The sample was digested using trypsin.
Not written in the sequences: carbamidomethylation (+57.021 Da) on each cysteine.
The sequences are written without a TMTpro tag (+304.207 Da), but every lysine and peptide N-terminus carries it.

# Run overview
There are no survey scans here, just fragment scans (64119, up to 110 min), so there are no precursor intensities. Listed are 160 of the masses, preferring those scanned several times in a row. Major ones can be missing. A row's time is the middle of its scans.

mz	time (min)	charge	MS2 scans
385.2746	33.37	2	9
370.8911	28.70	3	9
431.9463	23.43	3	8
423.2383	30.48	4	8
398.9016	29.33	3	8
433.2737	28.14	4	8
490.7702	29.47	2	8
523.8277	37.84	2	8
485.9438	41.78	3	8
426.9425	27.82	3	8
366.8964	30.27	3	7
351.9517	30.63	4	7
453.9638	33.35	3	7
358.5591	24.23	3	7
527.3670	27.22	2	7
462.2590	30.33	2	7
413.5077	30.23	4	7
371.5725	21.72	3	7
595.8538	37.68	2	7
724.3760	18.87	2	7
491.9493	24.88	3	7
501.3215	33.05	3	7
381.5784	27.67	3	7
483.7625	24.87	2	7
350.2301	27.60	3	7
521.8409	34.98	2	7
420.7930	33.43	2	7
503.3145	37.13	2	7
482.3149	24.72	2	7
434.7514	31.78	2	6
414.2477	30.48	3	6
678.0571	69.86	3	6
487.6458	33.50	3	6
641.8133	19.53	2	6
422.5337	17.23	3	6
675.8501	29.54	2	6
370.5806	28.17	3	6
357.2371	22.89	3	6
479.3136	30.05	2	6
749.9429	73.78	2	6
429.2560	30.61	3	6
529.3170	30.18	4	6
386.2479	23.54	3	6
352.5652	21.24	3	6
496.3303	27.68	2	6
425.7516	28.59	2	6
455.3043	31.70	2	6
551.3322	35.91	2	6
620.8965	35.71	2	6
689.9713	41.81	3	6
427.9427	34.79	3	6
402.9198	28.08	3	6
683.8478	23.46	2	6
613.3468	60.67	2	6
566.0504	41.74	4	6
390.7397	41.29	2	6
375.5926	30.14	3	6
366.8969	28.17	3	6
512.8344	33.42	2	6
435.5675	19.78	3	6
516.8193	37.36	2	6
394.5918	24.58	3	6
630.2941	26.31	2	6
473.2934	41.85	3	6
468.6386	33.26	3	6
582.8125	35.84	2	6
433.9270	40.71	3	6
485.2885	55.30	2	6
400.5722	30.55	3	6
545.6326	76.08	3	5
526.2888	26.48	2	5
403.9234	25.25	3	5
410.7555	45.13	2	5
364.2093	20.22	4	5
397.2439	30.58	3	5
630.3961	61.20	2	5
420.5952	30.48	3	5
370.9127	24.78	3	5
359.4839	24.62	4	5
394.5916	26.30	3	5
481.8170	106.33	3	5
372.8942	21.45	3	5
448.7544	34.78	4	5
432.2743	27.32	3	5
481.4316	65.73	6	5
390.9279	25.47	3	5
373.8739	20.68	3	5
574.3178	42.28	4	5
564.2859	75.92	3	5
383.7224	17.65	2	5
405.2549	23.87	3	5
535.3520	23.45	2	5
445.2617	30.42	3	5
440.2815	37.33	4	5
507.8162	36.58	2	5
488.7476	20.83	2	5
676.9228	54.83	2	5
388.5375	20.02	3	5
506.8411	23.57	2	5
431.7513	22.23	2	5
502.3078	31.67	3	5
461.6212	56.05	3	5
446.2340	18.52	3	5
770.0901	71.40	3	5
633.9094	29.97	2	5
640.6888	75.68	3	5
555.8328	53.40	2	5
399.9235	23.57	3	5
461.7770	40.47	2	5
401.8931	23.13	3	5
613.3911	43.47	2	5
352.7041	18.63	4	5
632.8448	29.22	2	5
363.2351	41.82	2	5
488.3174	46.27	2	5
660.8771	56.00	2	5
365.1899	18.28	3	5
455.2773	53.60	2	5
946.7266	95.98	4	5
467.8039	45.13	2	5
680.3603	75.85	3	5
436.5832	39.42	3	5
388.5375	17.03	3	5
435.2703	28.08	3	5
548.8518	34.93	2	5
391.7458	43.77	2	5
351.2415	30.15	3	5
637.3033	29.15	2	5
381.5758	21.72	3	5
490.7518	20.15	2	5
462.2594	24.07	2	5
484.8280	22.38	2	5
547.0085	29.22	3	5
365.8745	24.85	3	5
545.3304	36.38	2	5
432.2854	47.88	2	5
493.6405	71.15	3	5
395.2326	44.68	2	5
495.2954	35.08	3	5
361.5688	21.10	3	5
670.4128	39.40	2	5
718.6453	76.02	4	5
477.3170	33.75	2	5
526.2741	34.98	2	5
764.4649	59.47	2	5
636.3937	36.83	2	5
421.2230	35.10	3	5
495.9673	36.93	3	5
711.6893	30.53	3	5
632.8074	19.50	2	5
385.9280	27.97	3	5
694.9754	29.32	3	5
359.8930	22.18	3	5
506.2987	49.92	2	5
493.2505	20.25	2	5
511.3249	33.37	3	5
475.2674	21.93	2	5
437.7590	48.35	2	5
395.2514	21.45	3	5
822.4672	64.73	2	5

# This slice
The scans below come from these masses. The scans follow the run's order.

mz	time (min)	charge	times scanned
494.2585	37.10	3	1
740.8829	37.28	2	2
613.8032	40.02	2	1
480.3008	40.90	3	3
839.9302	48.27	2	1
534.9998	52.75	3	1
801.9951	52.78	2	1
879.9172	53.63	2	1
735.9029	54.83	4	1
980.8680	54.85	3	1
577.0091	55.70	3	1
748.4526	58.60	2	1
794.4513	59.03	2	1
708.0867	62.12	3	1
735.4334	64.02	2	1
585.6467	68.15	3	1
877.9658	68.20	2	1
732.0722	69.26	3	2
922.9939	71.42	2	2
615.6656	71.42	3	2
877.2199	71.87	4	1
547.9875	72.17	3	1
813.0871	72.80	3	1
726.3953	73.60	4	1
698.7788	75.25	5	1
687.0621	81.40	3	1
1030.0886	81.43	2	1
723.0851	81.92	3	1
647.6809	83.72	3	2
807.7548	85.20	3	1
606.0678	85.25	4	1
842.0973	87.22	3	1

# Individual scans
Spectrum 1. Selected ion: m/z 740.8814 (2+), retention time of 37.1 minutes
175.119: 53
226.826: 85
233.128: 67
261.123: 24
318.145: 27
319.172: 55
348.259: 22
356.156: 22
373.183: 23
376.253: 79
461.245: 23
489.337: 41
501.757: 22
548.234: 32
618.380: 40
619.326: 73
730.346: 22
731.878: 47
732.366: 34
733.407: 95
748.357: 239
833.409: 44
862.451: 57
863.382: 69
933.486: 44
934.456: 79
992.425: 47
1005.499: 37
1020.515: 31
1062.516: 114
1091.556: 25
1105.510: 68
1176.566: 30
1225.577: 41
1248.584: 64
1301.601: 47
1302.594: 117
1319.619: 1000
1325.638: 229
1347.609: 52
Peak annotations: 175.119 y1, 461.245 y4, 619.326 y6, 748.357 y7, 863.382 y8, 992.425 y9, 1105.510 y10, 376.253 b1, 489.337 b2, 618.380 b3, 733.407 b4, 862.451 b5, 933.486 b6, 1020.515 b7, 1091.556 b8, 373.183 y3-NH3, 730.346 y7-H2O, 348.259 a1, 731.878 precursor-H2O++, 732.366 precursor-NH3++
Shortlist: {"AIEDEASASQR": "near certain"}

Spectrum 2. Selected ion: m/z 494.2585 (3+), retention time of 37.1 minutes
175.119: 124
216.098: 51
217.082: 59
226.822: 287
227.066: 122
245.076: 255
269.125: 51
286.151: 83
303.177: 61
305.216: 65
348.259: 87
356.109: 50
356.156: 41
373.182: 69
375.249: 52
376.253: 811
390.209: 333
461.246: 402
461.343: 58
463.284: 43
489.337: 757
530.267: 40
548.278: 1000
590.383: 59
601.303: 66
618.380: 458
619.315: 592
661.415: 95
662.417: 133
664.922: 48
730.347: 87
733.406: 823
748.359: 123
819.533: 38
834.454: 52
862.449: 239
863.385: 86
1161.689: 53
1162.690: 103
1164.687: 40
The same neutral mass as scan 1, at another charge and at about the same time. Recurring here: scan 1's b3, b4, b5, y1, y4, y6, y7 and y8.
Peak annotations: 175.119 y1, 303.177 y2, 390.209 y3, 461.246 y4, 548.278 y5, 619.315 y6, 748.359 y7, 863.385 y8, 376.253 b1, 489.337 b2, 618.380 b3, 733.406 b4, 862.449 b5, 286.151 y2-NH3, 373.182 y3-NH3, 530.267 y5-H2O, 601.303 y6-H2O, 730.347 y7-H2O, 348.259 a1, 461.343 a2, 590.383 a3, 834.454 a5, 216.098 int(SQ), 217.082 int(ED-CO), 227.066 int(ED-H2O), 245.076 int(ED), 305.216 intact tag
Shortlist: {"AIEDEASASQR": "near certain"}

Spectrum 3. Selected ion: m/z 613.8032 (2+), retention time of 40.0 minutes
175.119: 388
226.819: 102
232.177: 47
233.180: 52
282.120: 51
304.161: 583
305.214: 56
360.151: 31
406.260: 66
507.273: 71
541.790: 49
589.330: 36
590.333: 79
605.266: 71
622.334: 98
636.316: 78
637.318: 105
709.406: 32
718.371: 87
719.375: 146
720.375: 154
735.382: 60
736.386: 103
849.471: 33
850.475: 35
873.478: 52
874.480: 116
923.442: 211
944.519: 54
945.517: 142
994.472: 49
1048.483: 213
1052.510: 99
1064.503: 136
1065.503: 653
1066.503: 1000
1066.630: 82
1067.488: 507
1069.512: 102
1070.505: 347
Peak annotations: 175.119 y1, 304.161 y2, 605.266 y4, 406.260 b1, 622.334 b3, 923.442 b5, 305.214 intact tag
Shortlist: {"TSEWDER": "near certain"}
Apparently also in the isolation window: SDEVLSDR (2+), giving 507.273 b2, 589.330 y5, 636.316 b3, 718.371 y6, 735.382 b4

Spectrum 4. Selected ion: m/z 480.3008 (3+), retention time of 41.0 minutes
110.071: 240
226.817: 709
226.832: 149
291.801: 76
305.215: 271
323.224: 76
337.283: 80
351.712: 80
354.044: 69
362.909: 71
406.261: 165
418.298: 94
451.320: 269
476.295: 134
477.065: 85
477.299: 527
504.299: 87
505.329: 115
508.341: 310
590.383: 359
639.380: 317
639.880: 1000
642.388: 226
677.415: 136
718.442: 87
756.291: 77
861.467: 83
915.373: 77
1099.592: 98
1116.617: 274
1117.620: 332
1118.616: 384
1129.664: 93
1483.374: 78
Peak annotations: none made
Shortlist: no reliable match

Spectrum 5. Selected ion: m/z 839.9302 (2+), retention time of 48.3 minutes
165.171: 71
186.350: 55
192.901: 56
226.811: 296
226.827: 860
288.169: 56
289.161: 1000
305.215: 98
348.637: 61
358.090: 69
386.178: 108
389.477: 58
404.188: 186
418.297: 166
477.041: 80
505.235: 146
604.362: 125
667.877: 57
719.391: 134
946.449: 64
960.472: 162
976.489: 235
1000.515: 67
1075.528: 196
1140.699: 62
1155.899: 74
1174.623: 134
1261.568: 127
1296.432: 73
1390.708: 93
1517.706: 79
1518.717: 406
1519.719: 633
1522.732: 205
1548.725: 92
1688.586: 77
Peak annotations: 289.161 y3, 404.188 y4, 505.235 y5, 960.472 y9, 1261.568 y12, 418.297 b1, 604.362 b3, 719.391 b4, 976.489 b6, 1174.623 b8, 1390.708 b10, 386.178 y4-H2O, 305.215 intact tag
Shortlist: {"LADDEQVVTN(deam)GGR": "near certain"}

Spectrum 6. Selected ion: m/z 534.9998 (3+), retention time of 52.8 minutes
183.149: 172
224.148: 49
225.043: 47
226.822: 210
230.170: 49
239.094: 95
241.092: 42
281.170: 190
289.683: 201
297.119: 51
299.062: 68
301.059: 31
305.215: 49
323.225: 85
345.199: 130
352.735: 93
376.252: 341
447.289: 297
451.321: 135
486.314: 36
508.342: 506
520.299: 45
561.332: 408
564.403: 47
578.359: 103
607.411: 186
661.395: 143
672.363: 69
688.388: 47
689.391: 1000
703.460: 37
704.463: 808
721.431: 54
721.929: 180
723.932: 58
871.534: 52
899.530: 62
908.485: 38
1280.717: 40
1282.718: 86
Peak annotations: 451.321 y1, 508.342 y2, 607.411 y3, 704.463 y4, 352.735 y4++, 376.252 b1, 447.289 b2, 561.332 b3, 689.391 b4, 899.530 b6, 672.363 b4-NH3, 661.395 a4, 871.534 a6, 305.215 intact tag
Shortlist: {"AANQPIPVGK": "near certain"}

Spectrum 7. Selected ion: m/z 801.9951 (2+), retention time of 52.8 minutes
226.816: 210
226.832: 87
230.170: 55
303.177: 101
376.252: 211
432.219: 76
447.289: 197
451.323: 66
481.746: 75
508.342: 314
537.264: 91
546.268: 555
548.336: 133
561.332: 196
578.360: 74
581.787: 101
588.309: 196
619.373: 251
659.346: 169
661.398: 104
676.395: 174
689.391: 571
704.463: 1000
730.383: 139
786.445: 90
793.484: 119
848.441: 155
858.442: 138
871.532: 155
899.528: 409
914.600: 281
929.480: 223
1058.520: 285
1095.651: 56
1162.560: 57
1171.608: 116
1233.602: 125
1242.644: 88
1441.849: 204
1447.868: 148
The same neutral mass as scan 6, at another charge and at about the same time. Shared peaks include scan 6's b1, b2, b3, b4, b6, y1, y2 and y4.
Peak annotations: 451.323 y1, 508.342 y2, 704.463 y4, 914.600 y6, 376.252 b1, 447.289 b2, 561.332 b3, 689.391 b4, 786.445 b5, 899.528 b6, 1095.651 b8, 661.398 a4, 871.532 a6, 793.484 precursor-NH3++
Shortlist: {"AANQPIPVGK": "near certain"}

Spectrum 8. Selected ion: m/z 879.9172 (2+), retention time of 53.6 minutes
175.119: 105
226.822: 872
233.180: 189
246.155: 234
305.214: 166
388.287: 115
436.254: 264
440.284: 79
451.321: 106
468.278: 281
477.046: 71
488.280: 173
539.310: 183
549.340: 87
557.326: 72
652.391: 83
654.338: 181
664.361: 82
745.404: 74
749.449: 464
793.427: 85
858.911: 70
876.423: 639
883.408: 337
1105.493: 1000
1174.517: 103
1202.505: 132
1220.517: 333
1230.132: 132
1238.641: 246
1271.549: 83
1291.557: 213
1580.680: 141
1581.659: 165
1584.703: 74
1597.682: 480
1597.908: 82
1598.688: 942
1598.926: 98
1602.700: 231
Peak annotations: 175.119 y1, 246.155 y2, 488.280 y4, 876.423 y7, 1105.493 y9, 1220.517 y10, 1291.557 y11, 468.278 b1, 539.310 b2, 654.338 b3, 883.408 b5, 1271.549 b8, 1584.703 b11, 1202.505 y10-H2O, 440.284 a1, 305.214 intact tag
Shortlist: {"YAN(deam)NDMQELEAR": "near certain"}

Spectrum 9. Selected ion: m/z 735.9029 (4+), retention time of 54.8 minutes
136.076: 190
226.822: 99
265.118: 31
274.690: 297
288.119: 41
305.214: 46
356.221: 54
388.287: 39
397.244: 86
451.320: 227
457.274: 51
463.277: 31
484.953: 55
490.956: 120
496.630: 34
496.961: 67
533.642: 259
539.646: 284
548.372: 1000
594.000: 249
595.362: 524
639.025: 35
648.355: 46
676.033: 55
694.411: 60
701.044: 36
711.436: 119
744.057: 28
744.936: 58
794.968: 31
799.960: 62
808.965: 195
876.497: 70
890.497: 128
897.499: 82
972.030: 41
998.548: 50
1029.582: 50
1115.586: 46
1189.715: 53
Peak annotations: 451.320 y1, 548.372 y2, 274.690 y2++, 711.436 y3, 356.221 y3++, 897.499 y5, 998.548 y6, 1189.715 b5, 595.362 b5++, 397.244 b5+++, 694.411 b7++, 463.277 b7+++, 744.936 b8++, 496.961 b8+++, 808.965 b9++, 539.646 b9+++, 890.497 b10++, 594.000 b10+++, 972.030 b11++, 648.355 b11+++, 701.044 b13+++, 1115.586 b14++, 744.057 b14+++, 799.960 b9-H2O++, 265.118 int(YT), 288.119 int(TGE), 136.076 immonium Y, 305.214 intact tag
Shortlist: {"SHLKDPTTQYYTGEYPK": "near certain"}

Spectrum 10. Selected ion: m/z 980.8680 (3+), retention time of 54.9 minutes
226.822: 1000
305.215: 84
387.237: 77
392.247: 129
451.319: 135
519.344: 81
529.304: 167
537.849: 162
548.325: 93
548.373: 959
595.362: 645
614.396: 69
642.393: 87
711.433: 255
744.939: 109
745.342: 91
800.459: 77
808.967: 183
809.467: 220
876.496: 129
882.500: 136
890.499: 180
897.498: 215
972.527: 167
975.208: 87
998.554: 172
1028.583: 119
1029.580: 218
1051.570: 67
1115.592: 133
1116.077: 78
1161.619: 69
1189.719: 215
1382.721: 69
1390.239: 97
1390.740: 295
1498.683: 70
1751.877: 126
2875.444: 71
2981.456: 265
The same neutral mass as scan 9, at another charge and at about the same time. The peaks in common include scan 9's b9++, b10++, b14++, y1, y2, y3, y5 and y6.
Peak annotations: 451.319 y1, 548.373 y2, 711.433 y3, 897.498 y5, 998.554 y6, 1161.619 y7, 1751.877 y12, 392.247 b1, 529.304 b2, 642.393 b3, 537.849 b4++, 1189.719 b5, 595.362 b5++, 744.939 b8++, 808.967 b9++, 890.499 b10++, 1115.592 b14++, 800.459 b9-NH3++, 614.396 a3, 975.208 precursor-NH3+++, 305.215 intact tag, 809.467 b9++ M+1
Shortlist: {"SHLKDPTTQYYTGEYPK": "near certain"}

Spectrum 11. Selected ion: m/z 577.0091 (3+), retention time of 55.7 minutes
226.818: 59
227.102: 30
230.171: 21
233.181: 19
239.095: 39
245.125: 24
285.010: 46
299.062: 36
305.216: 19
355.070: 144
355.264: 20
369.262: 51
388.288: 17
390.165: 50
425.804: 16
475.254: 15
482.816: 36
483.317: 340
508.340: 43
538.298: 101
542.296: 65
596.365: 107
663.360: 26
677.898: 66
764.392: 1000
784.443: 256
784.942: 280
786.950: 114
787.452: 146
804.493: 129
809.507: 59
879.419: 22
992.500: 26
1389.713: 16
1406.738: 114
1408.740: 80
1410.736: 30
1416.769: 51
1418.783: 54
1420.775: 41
Peak annotations: 538.298 y4, 764.392 y6, 879.419 y7, 992.500 y8, 369.262 b1++, 425.804 b2++, 483.317 b3++, 596.365 b5++, 677.898 b6++, 245.125 y2-NH3, 227.102 int(PE), 390.165 int(PEY), 305.216 intact tag
Shortlist: {"KIDPEYLSR": "near certain"}

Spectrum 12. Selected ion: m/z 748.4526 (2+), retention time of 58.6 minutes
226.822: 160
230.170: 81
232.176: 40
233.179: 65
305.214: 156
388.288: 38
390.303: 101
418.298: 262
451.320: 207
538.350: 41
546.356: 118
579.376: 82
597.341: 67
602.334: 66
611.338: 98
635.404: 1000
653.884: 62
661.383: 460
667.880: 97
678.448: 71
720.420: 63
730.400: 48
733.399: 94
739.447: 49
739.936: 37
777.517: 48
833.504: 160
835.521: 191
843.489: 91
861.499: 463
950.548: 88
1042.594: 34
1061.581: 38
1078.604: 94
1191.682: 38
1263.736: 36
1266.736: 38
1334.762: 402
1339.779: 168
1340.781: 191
Peak annotations: 451.320 y1, 538.350 y2, 635.404 y3, 835.521 y5, 950.548 y6, 1078.604 y7, 418.298 b1, 546.356 b2, 661.383 b3, 861.499 b5, 1061.581 y7-NH3, 730.400 b4-H2O, 843.489 b5-H2O, 390.303 a1, 833.504 a5, 739.447 precursor-H2O++, 739.936 precursor-NH3++, 305.214 intact tag
Shortlist: {"LQDSLPSK": "near certain"}

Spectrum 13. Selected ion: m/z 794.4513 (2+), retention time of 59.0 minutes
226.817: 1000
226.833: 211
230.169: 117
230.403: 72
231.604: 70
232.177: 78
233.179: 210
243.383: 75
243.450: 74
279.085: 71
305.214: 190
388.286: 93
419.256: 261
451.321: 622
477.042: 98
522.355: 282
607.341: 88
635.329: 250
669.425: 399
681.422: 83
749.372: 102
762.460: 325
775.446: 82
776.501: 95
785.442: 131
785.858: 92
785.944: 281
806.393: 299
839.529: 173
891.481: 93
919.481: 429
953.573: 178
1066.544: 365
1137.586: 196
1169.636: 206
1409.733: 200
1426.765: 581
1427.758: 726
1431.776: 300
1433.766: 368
Peak annotations: 451.321 y1, 522.355 y2, 669.425 y3, 839.529 y5, 953.573 y6, 1169.636 y8, 419.256 b1, 635.329 b3, 749.372 b4, 806.393 b5, 919.481 b6, 1066.544 b7, 1137.586 b8, 607.341 a3, 891.481 a6, 785.442 precursor-H2O++, 785.944 precursor-NH3++, 305.214 intact tag
Shortlist: {"NSENGLFAK": "near certain"}

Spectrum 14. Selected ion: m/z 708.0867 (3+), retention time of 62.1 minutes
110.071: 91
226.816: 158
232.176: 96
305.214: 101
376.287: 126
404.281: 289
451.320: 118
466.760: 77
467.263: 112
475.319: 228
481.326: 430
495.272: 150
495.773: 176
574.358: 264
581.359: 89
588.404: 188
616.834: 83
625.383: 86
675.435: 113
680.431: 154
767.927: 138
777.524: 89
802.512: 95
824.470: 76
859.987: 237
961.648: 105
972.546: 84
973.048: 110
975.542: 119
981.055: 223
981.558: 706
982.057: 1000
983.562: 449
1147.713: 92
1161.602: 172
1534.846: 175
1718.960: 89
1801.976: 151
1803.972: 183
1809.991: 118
Peak annotations: 777.524 y4, 961.648 y6, 481.326 y6++, 1147.713 y8, 574.358 y8++, 1534.846 y12, 767.927 y12++, 824.470 y13++, 1718.960 y14, 859.987 y14++, 404.281 b1, 475.319 b2, 588.404 b3, 675.435 b4, 975.542 b7, 1161.602 b9, 376.287 a1, 305.214 intact tag
Shortlist: {"VAISGQDADLAGIKR": "near certain"}

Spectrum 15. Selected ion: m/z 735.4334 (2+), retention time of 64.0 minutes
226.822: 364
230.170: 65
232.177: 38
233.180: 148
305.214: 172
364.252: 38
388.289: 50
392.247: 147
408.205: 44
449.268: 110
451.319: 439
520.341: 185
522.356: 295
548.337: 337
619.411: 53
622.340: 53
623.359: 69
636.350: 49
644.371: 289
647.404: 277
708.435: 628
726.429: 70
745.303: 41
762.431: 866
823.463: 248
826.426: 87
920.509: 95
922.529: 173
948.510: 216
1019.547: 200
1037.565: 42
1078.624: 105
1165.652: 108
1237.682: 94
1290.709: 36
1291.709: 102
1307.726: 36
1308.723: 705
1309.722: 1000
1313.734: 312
Peak annotations: 451.319 y1, 522.356 y2, 708.435 y3, 823.463 y4, 922.529 y5, 1078.624 y7, 392.247 b1, 449.268 b2, 548.337 b3, 647.404 b4, 762.431 b5, 948.510 b6, 1019.547 b7, 364.252 a1, 520.341 a3, 619.411 a4, 920.509 a6, 726.429 precursor-H2O++, 305.214 intact tag
Shortlist: {"SGVVDWAK": "near certain"}

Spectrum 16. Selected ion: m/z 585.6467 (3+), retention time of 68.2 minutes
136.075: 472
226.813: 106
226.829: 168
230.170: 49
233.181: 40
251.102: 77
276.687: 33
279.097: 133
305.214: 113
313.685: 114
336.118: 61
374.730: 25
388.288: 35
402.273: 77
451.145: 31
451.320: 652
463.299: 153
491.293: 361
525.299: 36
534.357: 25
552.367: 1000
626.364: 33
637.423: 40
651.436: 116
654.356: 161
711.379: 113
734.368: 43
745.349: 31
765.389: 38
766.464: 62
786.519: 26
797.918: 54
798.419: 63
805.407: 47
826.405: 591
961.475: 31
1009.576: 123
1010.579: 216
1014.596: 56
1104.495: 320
Peak annotations: 451.320 y1, 552.367 y2, 276.687 y2++, 651.436 y3, 766.464 y4, 491.293 b1, 654.356 b2, 711.379 b3, 826.405 b4, 1104.495 b6, 534.357 y2-H2O, 374.730 y4-H2O++, 463.299 a1, 626.364 a2, 251.102 int(DY-CO), 279.097 int(DY), 336.118 int(YGD), 451.145 int(GDYD), 136.075 immonium Y, 305.214 intact tag
Shortlist: {"WYGDYDVTK": "near certain"}

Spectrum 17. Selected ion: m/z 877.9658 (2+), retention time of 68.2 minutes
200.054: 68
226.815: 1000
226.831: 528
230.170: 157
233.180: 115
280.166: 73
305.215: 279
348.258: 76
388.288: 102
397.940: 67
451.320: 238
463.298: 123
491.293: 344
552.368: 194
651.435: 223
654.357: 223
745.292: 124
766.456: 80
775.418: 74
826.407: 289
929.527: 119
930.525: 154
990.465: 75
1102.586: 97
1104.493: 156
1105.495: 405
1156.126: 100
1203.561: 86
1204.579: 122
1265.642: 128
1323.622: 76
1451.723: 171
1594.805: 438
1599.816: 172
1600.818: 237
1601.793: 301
Same neutral mass as scan 16, at another charge and at about the same time. Recurring here: scan 16's b1, b2, b4, b6, y1, y2, y3 and y4.
Peak annotations: 451.320 y1, 552.368 y2, 651.435 y3, 766.456 y4, 929.527 y5, 491.293 b1, 654.357 b2, 826.407 b4, 1104.493 b6, 1203.561 b7, 463.298 a1, 305.215 intact tag
Shortlist: {"WYGDYDVTK": "near certain"}

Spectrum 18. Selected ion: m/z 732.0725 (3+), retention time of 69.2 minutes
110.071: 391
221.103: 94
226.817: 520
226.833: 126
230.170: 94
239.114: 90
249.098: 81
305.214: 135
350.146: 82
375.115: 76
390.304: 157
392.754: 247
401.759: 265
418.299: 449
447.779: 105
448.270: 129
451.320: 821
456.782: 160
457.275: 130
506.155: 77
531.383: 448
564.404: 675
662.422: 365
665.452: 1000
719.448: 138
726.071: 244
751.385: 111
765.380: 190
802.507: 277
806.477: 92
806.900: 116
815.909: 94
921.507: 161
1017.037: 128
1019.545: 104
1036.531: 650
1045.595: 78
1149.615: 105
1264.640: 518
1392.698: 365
Peak annotations: 451.320 y1, 564.404 y2, 665.452 y3, 802.507 y4, 401.759 y4++, 1045.595 y6, 418.299 b1, 531.383 b2, 662.422 b3, 719.448 b4, 806.477 b5, 921.507 b6, 1036.531 b7, 1149.615 b8, 1264.640 b9, 1392.698 b10, 765.380 b11++, 815.909 b12++, 392.754 y4-H2O++, 456.782 y5-H2O++, 457.275 y5-NH3++, 806.900 b12-H2O++, 390.304 a1, 726.071 precursor-H2O+++, 221.103 int(HT-H2O), 239.114 int(HT), 375.115 int(GSDD), 110.071 immonium H, 305.214 intact tag
Shortlist: {"ILMGSDDIDQHTLK": "near certain"}

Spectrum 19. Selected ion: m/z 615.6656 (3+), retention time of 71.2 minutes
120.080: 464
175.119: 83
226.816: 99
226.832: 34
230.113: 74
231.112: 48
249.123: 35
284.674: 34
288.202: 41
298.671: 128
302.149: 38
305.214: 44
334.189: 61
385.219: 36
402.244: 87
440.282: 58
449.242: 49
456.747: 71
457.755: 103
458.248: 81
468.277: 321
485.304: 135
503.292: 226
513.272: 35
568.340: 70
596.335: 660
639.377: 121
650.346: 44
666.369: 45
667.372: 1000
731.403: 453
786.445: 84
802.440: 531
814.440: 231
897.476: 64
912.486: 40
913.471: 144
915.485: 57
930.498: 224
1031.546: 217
Peak annotations: 175.119 y1, 288.202 y2, 402.244 y3, 503.292 y4, 731.403 y6, 802.440 y7, 930.498 y8, 1031.546 y9, 468.277 b1, 596.335 b2, 667.372 b3, 814.440 b4, 915.485 b5, 385.219 y3-NH3, 912.486 y8-H2O, 913.471 y8-NH3, 456.747 y8-H2O++, 650.346 b3-NH3, 897.476 b5-H2O, 440.282 a1, 568.340 a2, 639.377 a3, 786.445 a4, 230.113 int(TQ), 231.112 int(FT-H2O), 249.123 int(FT), 120.080 immonium F, 305.214 intact tag
Shortlist: {"YQAFTQADLTNLR": "near certain"}

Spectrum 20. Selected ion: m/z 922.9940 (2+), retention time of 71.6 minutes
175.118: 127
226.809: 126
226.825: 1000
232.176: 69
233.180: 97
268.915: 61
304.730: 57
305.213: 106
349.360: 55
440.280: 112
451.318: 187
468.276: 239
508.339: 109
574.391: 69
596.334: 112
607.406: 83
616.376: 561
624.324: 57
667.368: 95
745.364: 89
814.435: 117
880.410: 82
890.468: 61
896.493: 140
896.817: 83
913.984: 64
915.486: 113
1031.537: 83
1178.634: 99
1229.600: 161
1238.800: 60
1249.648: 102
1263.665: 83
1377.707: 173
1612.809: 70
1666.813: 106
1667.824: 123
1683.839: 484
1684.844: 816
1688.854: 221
The same neutral mass as scan 19, at another charge and at about the same time. Recurring here: scan 19's b1, b2, b3, b4, b5, y1 and y9.
Peak annotations: 175.118 y1, 616.376 y5, 1031.537 y9, 1249.648 y11, 1377.707 y12, 468.276 b1, 596.334 b2, 667.368 b3, 814.435 b4, 915.486 b5, 1229.600 b8, 440.280 a1, 913.984 precursor-H2O++, 305.213 intact tag
Shortlist: {"YQAFTQADLTNLR": "near certain"}

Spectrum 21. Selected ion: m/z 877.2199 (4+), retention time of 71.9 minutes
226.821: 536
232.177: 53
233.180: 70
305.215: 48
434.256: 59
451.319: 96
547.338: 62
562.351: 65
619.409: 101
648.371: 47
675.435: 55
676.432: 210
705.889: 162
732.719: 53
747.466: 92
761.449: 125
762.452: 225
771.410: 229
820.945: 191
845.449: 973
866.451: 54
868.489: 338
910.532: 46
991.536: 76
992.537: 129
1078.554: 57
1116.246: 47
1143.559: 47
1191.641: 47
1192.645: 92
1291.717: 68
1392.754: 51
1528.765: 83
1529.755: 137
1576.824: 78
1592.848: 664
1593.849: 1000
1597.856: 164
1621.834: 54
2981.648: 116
Peak annotations: 451.319 y1, 619.409 y3, 676.432 y4, 747.466 y5, 910.532 y6, 305.215 intact tag
Shortlist: {"M(ox)DNGEGLPQYIKDHPIYYAGPAK": "very likely"}
Apparently also in the isolation window: GTVLNSDISSVISR (2+), giving 562.351 b3, 648.371 y6, 675.435 b4, 761.449 y7, 991.536 b7

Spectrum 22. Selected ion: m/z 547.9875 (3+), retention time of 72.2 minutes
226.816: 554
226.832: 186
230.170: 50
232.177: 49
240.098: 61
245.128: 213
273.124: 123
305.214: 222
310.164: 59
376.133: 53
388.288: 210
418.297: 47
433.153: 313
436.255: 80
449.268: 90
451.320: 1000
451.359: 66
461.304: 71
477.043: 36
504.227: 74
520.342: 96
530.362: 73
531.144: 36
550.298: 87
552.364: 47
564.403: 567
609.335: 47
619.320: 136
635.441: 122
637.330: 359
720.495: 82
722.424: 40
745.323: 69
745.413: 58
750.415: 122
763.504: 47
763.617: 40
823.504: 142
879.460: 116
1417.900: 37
Peak annotations: 451.320 y1, 564.403 y2, 635.441 y3, 763.504 y4, 436.255 b1, 550.298 b2, 637.330 b3, 750.415 b4, 879.460 b5, 619.320 b3-H2O, 609.335 a3, 722.424 a4, 305.214 intact tag
Shortlist: {"MNSIEQALK": "near certain"}

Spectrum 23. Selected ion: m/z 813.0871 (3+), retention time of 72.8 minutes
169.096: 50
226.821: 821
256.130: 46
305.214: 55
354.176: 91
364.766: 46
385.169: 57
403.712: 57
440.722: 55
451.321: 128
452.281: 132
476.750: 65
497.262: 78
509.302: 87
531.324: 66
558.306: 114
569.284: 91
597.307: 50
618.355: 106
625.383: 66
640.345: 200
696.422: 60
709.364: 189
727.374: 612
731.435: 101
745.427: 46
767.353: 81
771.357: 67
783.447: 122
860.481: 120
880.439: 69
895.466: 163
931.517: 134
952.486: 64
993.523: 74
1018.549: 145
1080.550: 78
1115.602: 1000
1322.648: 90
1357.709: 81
Peak annotations: 451.321 y1, 625.383 y3, 696.422 y4, 783.447 y5, 1357.709 y10, 767.353 b4, 880.439 b5, 993.523 b6, 1080.550 b7, 305.214 intact tag
Shortlist: {"EM(ox)GELLSSMNEISASSK": "very likely"}

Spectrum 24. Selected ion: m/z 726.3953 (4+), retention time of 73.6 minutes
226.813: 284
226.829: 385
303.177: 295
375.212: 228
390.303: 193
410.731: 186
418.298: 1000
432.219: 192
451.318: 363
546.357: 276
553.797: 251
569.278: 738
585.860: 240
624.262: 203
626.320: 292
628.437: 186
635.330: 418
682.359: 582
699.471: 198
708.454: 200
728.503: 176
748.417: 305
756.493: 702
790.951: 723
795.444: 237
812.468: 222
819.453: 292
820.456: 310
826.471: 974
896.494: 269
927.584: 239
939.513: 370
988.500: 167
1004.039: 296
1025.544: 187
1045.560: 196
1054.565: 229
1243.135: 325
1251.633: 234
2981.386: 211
Peak annotations: 303.177 y2, 432.219 y3, 569.278 y4, 682.359 y5, 795.444 y6, 896.494 y7, 1025.544 y8, 1251.633 y10, 626.320 y10++, 988.500 y17++, 1243.135 y22++, 418.298 b1, 628.437 b3, 699.471 b4, 927.584 b6, 585.860 b8++, 790.951 b12++, 826.471 b13++, 939.513 b15++, 1004.039 b16++, 1054.565 b17++, 1045.560 b17-H2O++, 390.303 a1
Shortlist: {"LPLALDSRPPSEAPEETLLHEQR": "near certain"}

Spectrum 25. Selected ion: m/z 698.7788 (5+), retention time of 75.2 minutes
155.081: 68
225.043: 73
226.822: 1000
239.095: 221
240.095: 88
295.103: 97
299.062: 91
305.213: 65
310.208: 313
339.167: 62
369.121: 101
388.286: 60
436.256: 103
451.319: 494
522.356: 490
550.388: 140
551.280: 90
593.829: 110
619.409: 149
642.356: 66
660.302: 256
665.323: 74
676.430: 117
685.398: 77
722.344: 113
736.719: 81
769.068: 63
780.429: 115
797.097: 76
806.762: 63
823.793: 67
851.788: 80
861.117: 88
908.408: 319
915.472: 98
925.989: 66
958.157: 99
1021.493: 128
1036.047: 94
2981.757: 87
Relative to scan 21, the neutral mass is about 15.99 Da lighter. Recurring here: that scan's y1, y3 and y4.
Peak annotations: 451.319 y1, 522.356 y2, 619.409 y3, 310.208 y3++, 676.430 y4, 823.793 y16+++, 436.256 b1, 551.280 b2, 665.323 b3, 722.344 b4, 908.408 b6, 1021.493 b7, 155.081 int(GP), 685.398 int(KDH), 305.213 intact tag
Shortlist: {"MDNGEGLPQYIKDHPIYYAGPAK": "very likely"}

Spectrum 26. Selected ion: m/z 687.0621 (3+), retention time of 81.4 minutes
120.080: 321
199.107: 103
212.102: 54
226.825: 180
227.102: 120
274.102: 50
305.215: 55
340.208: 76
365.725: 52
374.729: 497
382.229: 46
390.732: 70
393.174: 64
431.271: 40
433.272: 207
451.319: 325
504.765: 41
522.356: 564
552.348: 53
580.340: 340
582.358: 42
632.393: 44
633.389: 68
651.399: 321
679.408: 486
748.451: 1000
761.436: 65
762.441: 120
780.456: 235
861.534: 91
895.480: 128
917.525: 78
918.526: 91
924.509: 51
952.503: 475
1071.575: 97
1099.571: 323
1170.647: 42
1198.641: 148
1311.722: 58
Peak annotations: 451.319 y1, 522.356 y2, 651.399 y3, 748.451 y4, 374.729 y4++, 861.534 y5, 431.271 y5++, 433.272 b1, 580.340 b2, 679.408 b3, 780.456 b4, 895.480 b5, 952.503 b6, 1099.571 b7, 1198.641 b8, 1311.722 b9, 633.389 y3-H2O, 365.725 y4-H2O++, 762.441 b4-H2O, 552.348 a2, 924.509 a6, 1071.575 a7, 1170.647 a8, 199.107 int(PE-CO), 227.102 int(PE), 274.102 int(TDG), 120.080 immonium F, 305.215 intact tag
Shortlist: {"QFVTDGFVLPEAK": "near certain"}

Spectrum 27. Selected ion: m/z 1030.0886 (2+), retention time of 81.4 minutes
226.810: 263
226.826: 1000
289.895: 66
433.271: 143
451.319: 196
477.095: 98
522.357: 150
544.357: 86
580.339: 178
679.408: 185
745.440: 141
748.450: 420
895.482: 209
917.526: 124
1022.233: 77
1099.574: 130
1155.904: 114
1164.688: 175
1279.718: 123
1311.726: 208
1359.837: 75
Same neutral mass as scan 26, in a different charge state and at about the same time. The peaks in common include scan 26's b2, b3, b5, b7, b9, y1, y2 and y4.
Peak annotations: 451.319 y1, 522.357 y2, 748.450 y4, 1164.688 y8, 1279.718 y9, 433.271 b1, 580.339 b2, 679.408 b3, 895.482 b5, 1099.574 b7, 1311.726 b9
Shortlist: {"QFVTDGFVLPEAK": "near certain"}

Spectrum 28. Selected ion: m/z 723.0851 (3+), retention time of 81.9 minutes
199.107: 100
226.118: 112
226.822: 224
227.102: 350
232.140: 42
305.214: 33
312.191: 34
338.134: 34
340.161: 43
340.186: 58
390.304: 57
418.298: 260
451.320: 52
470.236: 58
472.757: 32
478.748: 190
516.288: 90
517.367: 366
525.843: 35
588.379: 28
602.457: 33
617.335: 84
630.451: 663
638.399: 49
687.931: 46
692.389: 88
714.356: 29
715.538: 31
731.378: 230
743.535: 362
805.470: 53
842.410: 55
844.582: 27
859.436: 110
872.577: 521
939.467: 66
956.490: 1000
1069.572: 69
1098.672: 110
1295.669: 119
Peak annotations: 232.140 y2, 516.288 y5, 617.335 y6, 731.378 y7, 859.436 y8, 956.490 y9, 478.748 y9++, 1069.572 y10, 1295.669 y12, 418.298 b1, 517.367 b2, 630.451 b3, 743.535 b4, 872.577 b5, 1098.672 b7, 714.356 y7-NH3, 842.410 y8-NH3, 939.467 y9-NH3, 470.236 y9-NH3++, 390.304 a1, 602.457 a3, 715.538 a4, 844.582 a5, 199.107 int(EP-CO), 226.118 int(PQ), 227.102 int(EP), 340.161 int(PQN), 340.186 int(IEP), 305.214 intact tag
Shortlist: {"IVLIEPEIPQNTGNIGR": "near certain"}

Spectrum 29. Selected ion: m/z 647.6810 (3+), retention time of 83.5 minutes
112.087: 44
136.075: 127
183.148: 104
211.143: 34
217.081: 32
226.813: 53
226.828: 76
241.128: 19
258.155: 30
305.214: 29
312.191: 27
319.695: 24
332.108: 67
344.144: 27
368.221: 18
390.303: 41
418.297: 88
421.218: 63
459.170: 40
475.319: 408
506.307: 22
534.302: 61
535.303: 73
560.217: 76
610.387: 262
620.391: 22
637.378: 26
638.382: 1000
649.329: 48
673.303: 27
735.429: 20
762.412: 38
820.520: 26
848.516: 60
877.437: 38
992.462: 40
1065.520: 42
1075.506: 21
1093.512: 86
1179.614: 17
Peak annotations: 258.155 y2, 421.218 y3, 534.302 y4, 649.329 y5, 762.412 y6, 877.437 y7, 992.462 y8, 1093.512 y9, 418.297 b1, 475.319 b2, 638.382 b3, 735.429 b4, 848.516 b5, 1179.614 b8, 241.128 y2-NH3, 1075.506 y9-H2O, 390.303 a1, 610.387 a3, 820.520 a5, 183.148 int(PI-CO), 211.143 int(PI), 217.081 int(TD), 312.191 int(PIT), 332.108 int(TDD), 344.144 int(DDL), 459.170 int(DDLD), 112.087 immonium R-NH3, 136.075 immonium Y, 305.214 intact tag
Shortlist: {"LGYPITDDLDIYT(-h2o)R": "very likely"}

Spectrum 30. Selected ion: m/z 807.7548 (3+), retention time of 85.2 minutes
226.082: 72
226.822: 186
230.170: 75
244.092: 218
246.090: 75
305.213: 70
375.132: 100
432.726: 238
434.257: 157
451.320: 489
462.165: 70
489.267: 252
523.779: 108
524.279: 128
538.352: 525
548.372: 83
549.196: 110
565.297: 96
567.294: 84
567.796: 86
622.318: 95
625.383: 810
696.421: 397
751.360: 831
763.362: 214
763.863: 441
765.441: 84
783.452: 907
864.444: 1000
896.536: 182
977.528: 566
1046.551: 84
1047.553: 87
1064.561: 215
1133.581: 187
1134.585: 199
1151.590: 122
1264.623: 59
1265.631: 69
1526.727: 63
Against scan 23, this peptide measures about 16.00 Da lighter. Shared peaks include that scan's y1, y3, y4 and y5. Moved by the same mass: scan 23's b4 to 751.360, b5 to 864.444, b6 to 977.528, b7 to 1064.561.
Peak annotations: 451.320 y1, 538.352 y2, 625.383 y3, 696.421 y4, 783.452 y5, 896.536 y6, 434.257 b1, 565.297 b2, 622.318 b3, 751.360 b4, 864.444 b5, 977.528 b6, 1064.561 b7, 1151.590 b8, 765.441 y5-H2O, 1046.551 b7-H2O, 1133.581 b8-H2O, 1264.623 b9-H2O, 226.082 int(NE-H2O), 244.092 int(NE), 246.090 int(MN), 375.132 int(MNE), 462.165 int(SMNE), 305.213 intact tag, 1047.553 b7-H2O M+1, 1134.585 b8-H2O M+1, 1265.631 b9-H2O M+1
Shortlist: {"EMGELLSSMNEISASSK": "near certain"}

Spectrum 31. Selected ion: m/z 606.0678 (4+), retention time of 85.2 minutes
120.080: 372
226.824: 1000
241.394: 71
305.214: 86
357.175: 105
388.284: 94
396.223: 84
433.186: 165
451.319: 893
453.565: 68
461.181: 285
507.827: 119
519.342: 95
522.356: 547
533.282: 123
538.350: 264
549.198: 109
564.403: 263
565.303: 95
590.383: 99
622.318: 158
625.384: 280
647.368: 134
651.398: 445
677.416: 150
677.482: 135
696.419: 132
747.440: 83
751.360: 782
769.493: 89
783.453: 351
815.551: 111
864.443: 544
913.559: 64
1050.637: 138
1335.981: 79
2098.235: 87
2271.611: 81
Same neutral mass as scan 30, at another charge and at about the same time. Recurring here: that scan's b3, b4, b5, y1, y2, y3, y4 and y5.
Peak annotations: 451.319 y1, 538.350 y2, 625.384 y3, 696.419 y4, 783.453 y5, 622.318 b3, 751.360 b4, 864.443 b5, 357.175 int(NEI), 305.214 intact tag
Shortlist: {"EMGELLSSMNEISASSK": "near certain"}

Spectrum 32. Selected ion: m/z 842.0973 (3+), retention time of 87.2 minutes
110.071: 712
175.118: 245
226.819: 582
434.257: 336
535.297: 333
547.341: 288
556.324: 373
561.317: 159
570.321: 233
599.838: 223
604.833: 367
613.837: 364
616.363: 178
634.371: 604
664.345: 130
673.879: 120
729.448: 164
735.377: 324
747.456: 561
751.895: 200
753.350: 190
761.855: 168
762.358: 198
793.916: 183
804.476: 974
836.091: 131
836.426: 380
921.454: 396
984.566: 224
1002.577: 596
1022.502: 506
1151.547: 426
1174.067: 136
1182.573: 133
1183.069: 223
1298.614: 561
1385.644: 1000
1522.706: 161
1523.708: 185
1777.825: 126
Peak annotations: 175.118 y1, 535.297 y4, 664.345 y5, 735.377 y6, 921.454 y7, 1022.502 y8, 1151.547 y9, 1298.614 y10, 1385.644 y11, 1522.706 y12, 761.855 y12++, 1777.825 y15, 434.257 b1, 547.341 b2, 634.371 b3, 747.456 b4, 804.476 b5, 1002.577 b7, 570.321 b8++, 613.837 b9++, 751.895 b11++, 616.363 b3-H2O, 729.448 b4-H2O, 984.566 b7-H2O, 561.317 b8-H2O++, 604.833 b9-H2O++, 836.091 precursor-H2O+++, 836.426 precursor-NH3+++, 110.071 immonium H, 762.358 y12++ M+1, 1523.708 y12 M+1
Shortlist: {"ELSLGPTHSFETWAENFVR": "near certain"}

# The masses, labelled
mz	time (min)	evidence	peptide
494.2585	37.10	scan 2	AIEDEASASQR
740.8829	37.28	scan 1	AIEDEASASQR
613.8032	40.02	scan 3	TSEWDER
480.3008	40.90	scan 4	not assigned
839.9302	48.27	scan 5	LADDEQVVTN(deam)GGR
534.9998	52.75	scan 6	AANQPIPVGK
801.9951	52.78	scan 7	AANQPIPVGK
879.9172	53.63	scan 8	YAN(deam)NDMQELEAR
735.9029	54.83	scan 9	SHLKDPTTQYYTGEYPK
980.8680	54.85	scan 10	SHLKDPTTQYYTGEYPK
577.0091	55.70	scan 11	KIDPEYLSR
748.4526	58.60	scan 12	LQDSLPSK
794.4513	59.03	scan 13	NSENGLFAK
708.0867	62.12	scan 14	VAISGQDADLAGIKR
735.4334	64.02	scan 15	SGVVDWAK
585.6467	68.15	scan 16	WYGDYDVTK
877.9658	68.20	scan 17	WYGDYDVTK
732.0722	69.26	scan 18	ILMGSDDIDQHTLK
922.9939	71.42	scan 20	YQAFTQADLTNLR
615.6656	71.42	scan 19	YQAFTQADLTNLR
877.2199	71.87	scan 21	M(ox)DNGEGLPQYIKDHPIYYAGPAK
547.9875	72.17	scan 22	MNSIEQALK
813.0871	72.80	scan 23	EM(ox)GELLSSMNEISASSK
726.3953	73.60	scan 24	LPLALDSRPPSEAPEETLLHEQR
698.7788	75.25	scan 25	MDNGEGLPQYIKDHPIYYAGPAK
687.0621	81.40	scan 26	QFVTDGFVLPEAK
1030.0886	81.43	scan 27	QFVTDGFVLPEAK
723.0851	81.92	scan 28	IVLIEPEIPQNTGNIGR
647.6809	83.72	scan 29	LGYPITDDLDIYT(-h2o)R
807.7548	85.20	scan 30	EMGELLSSMNEISASSK
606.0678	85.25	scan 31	EMGELLSSMNEISASSK
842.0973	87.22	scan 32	ELSLGPTHSFETWAENFVR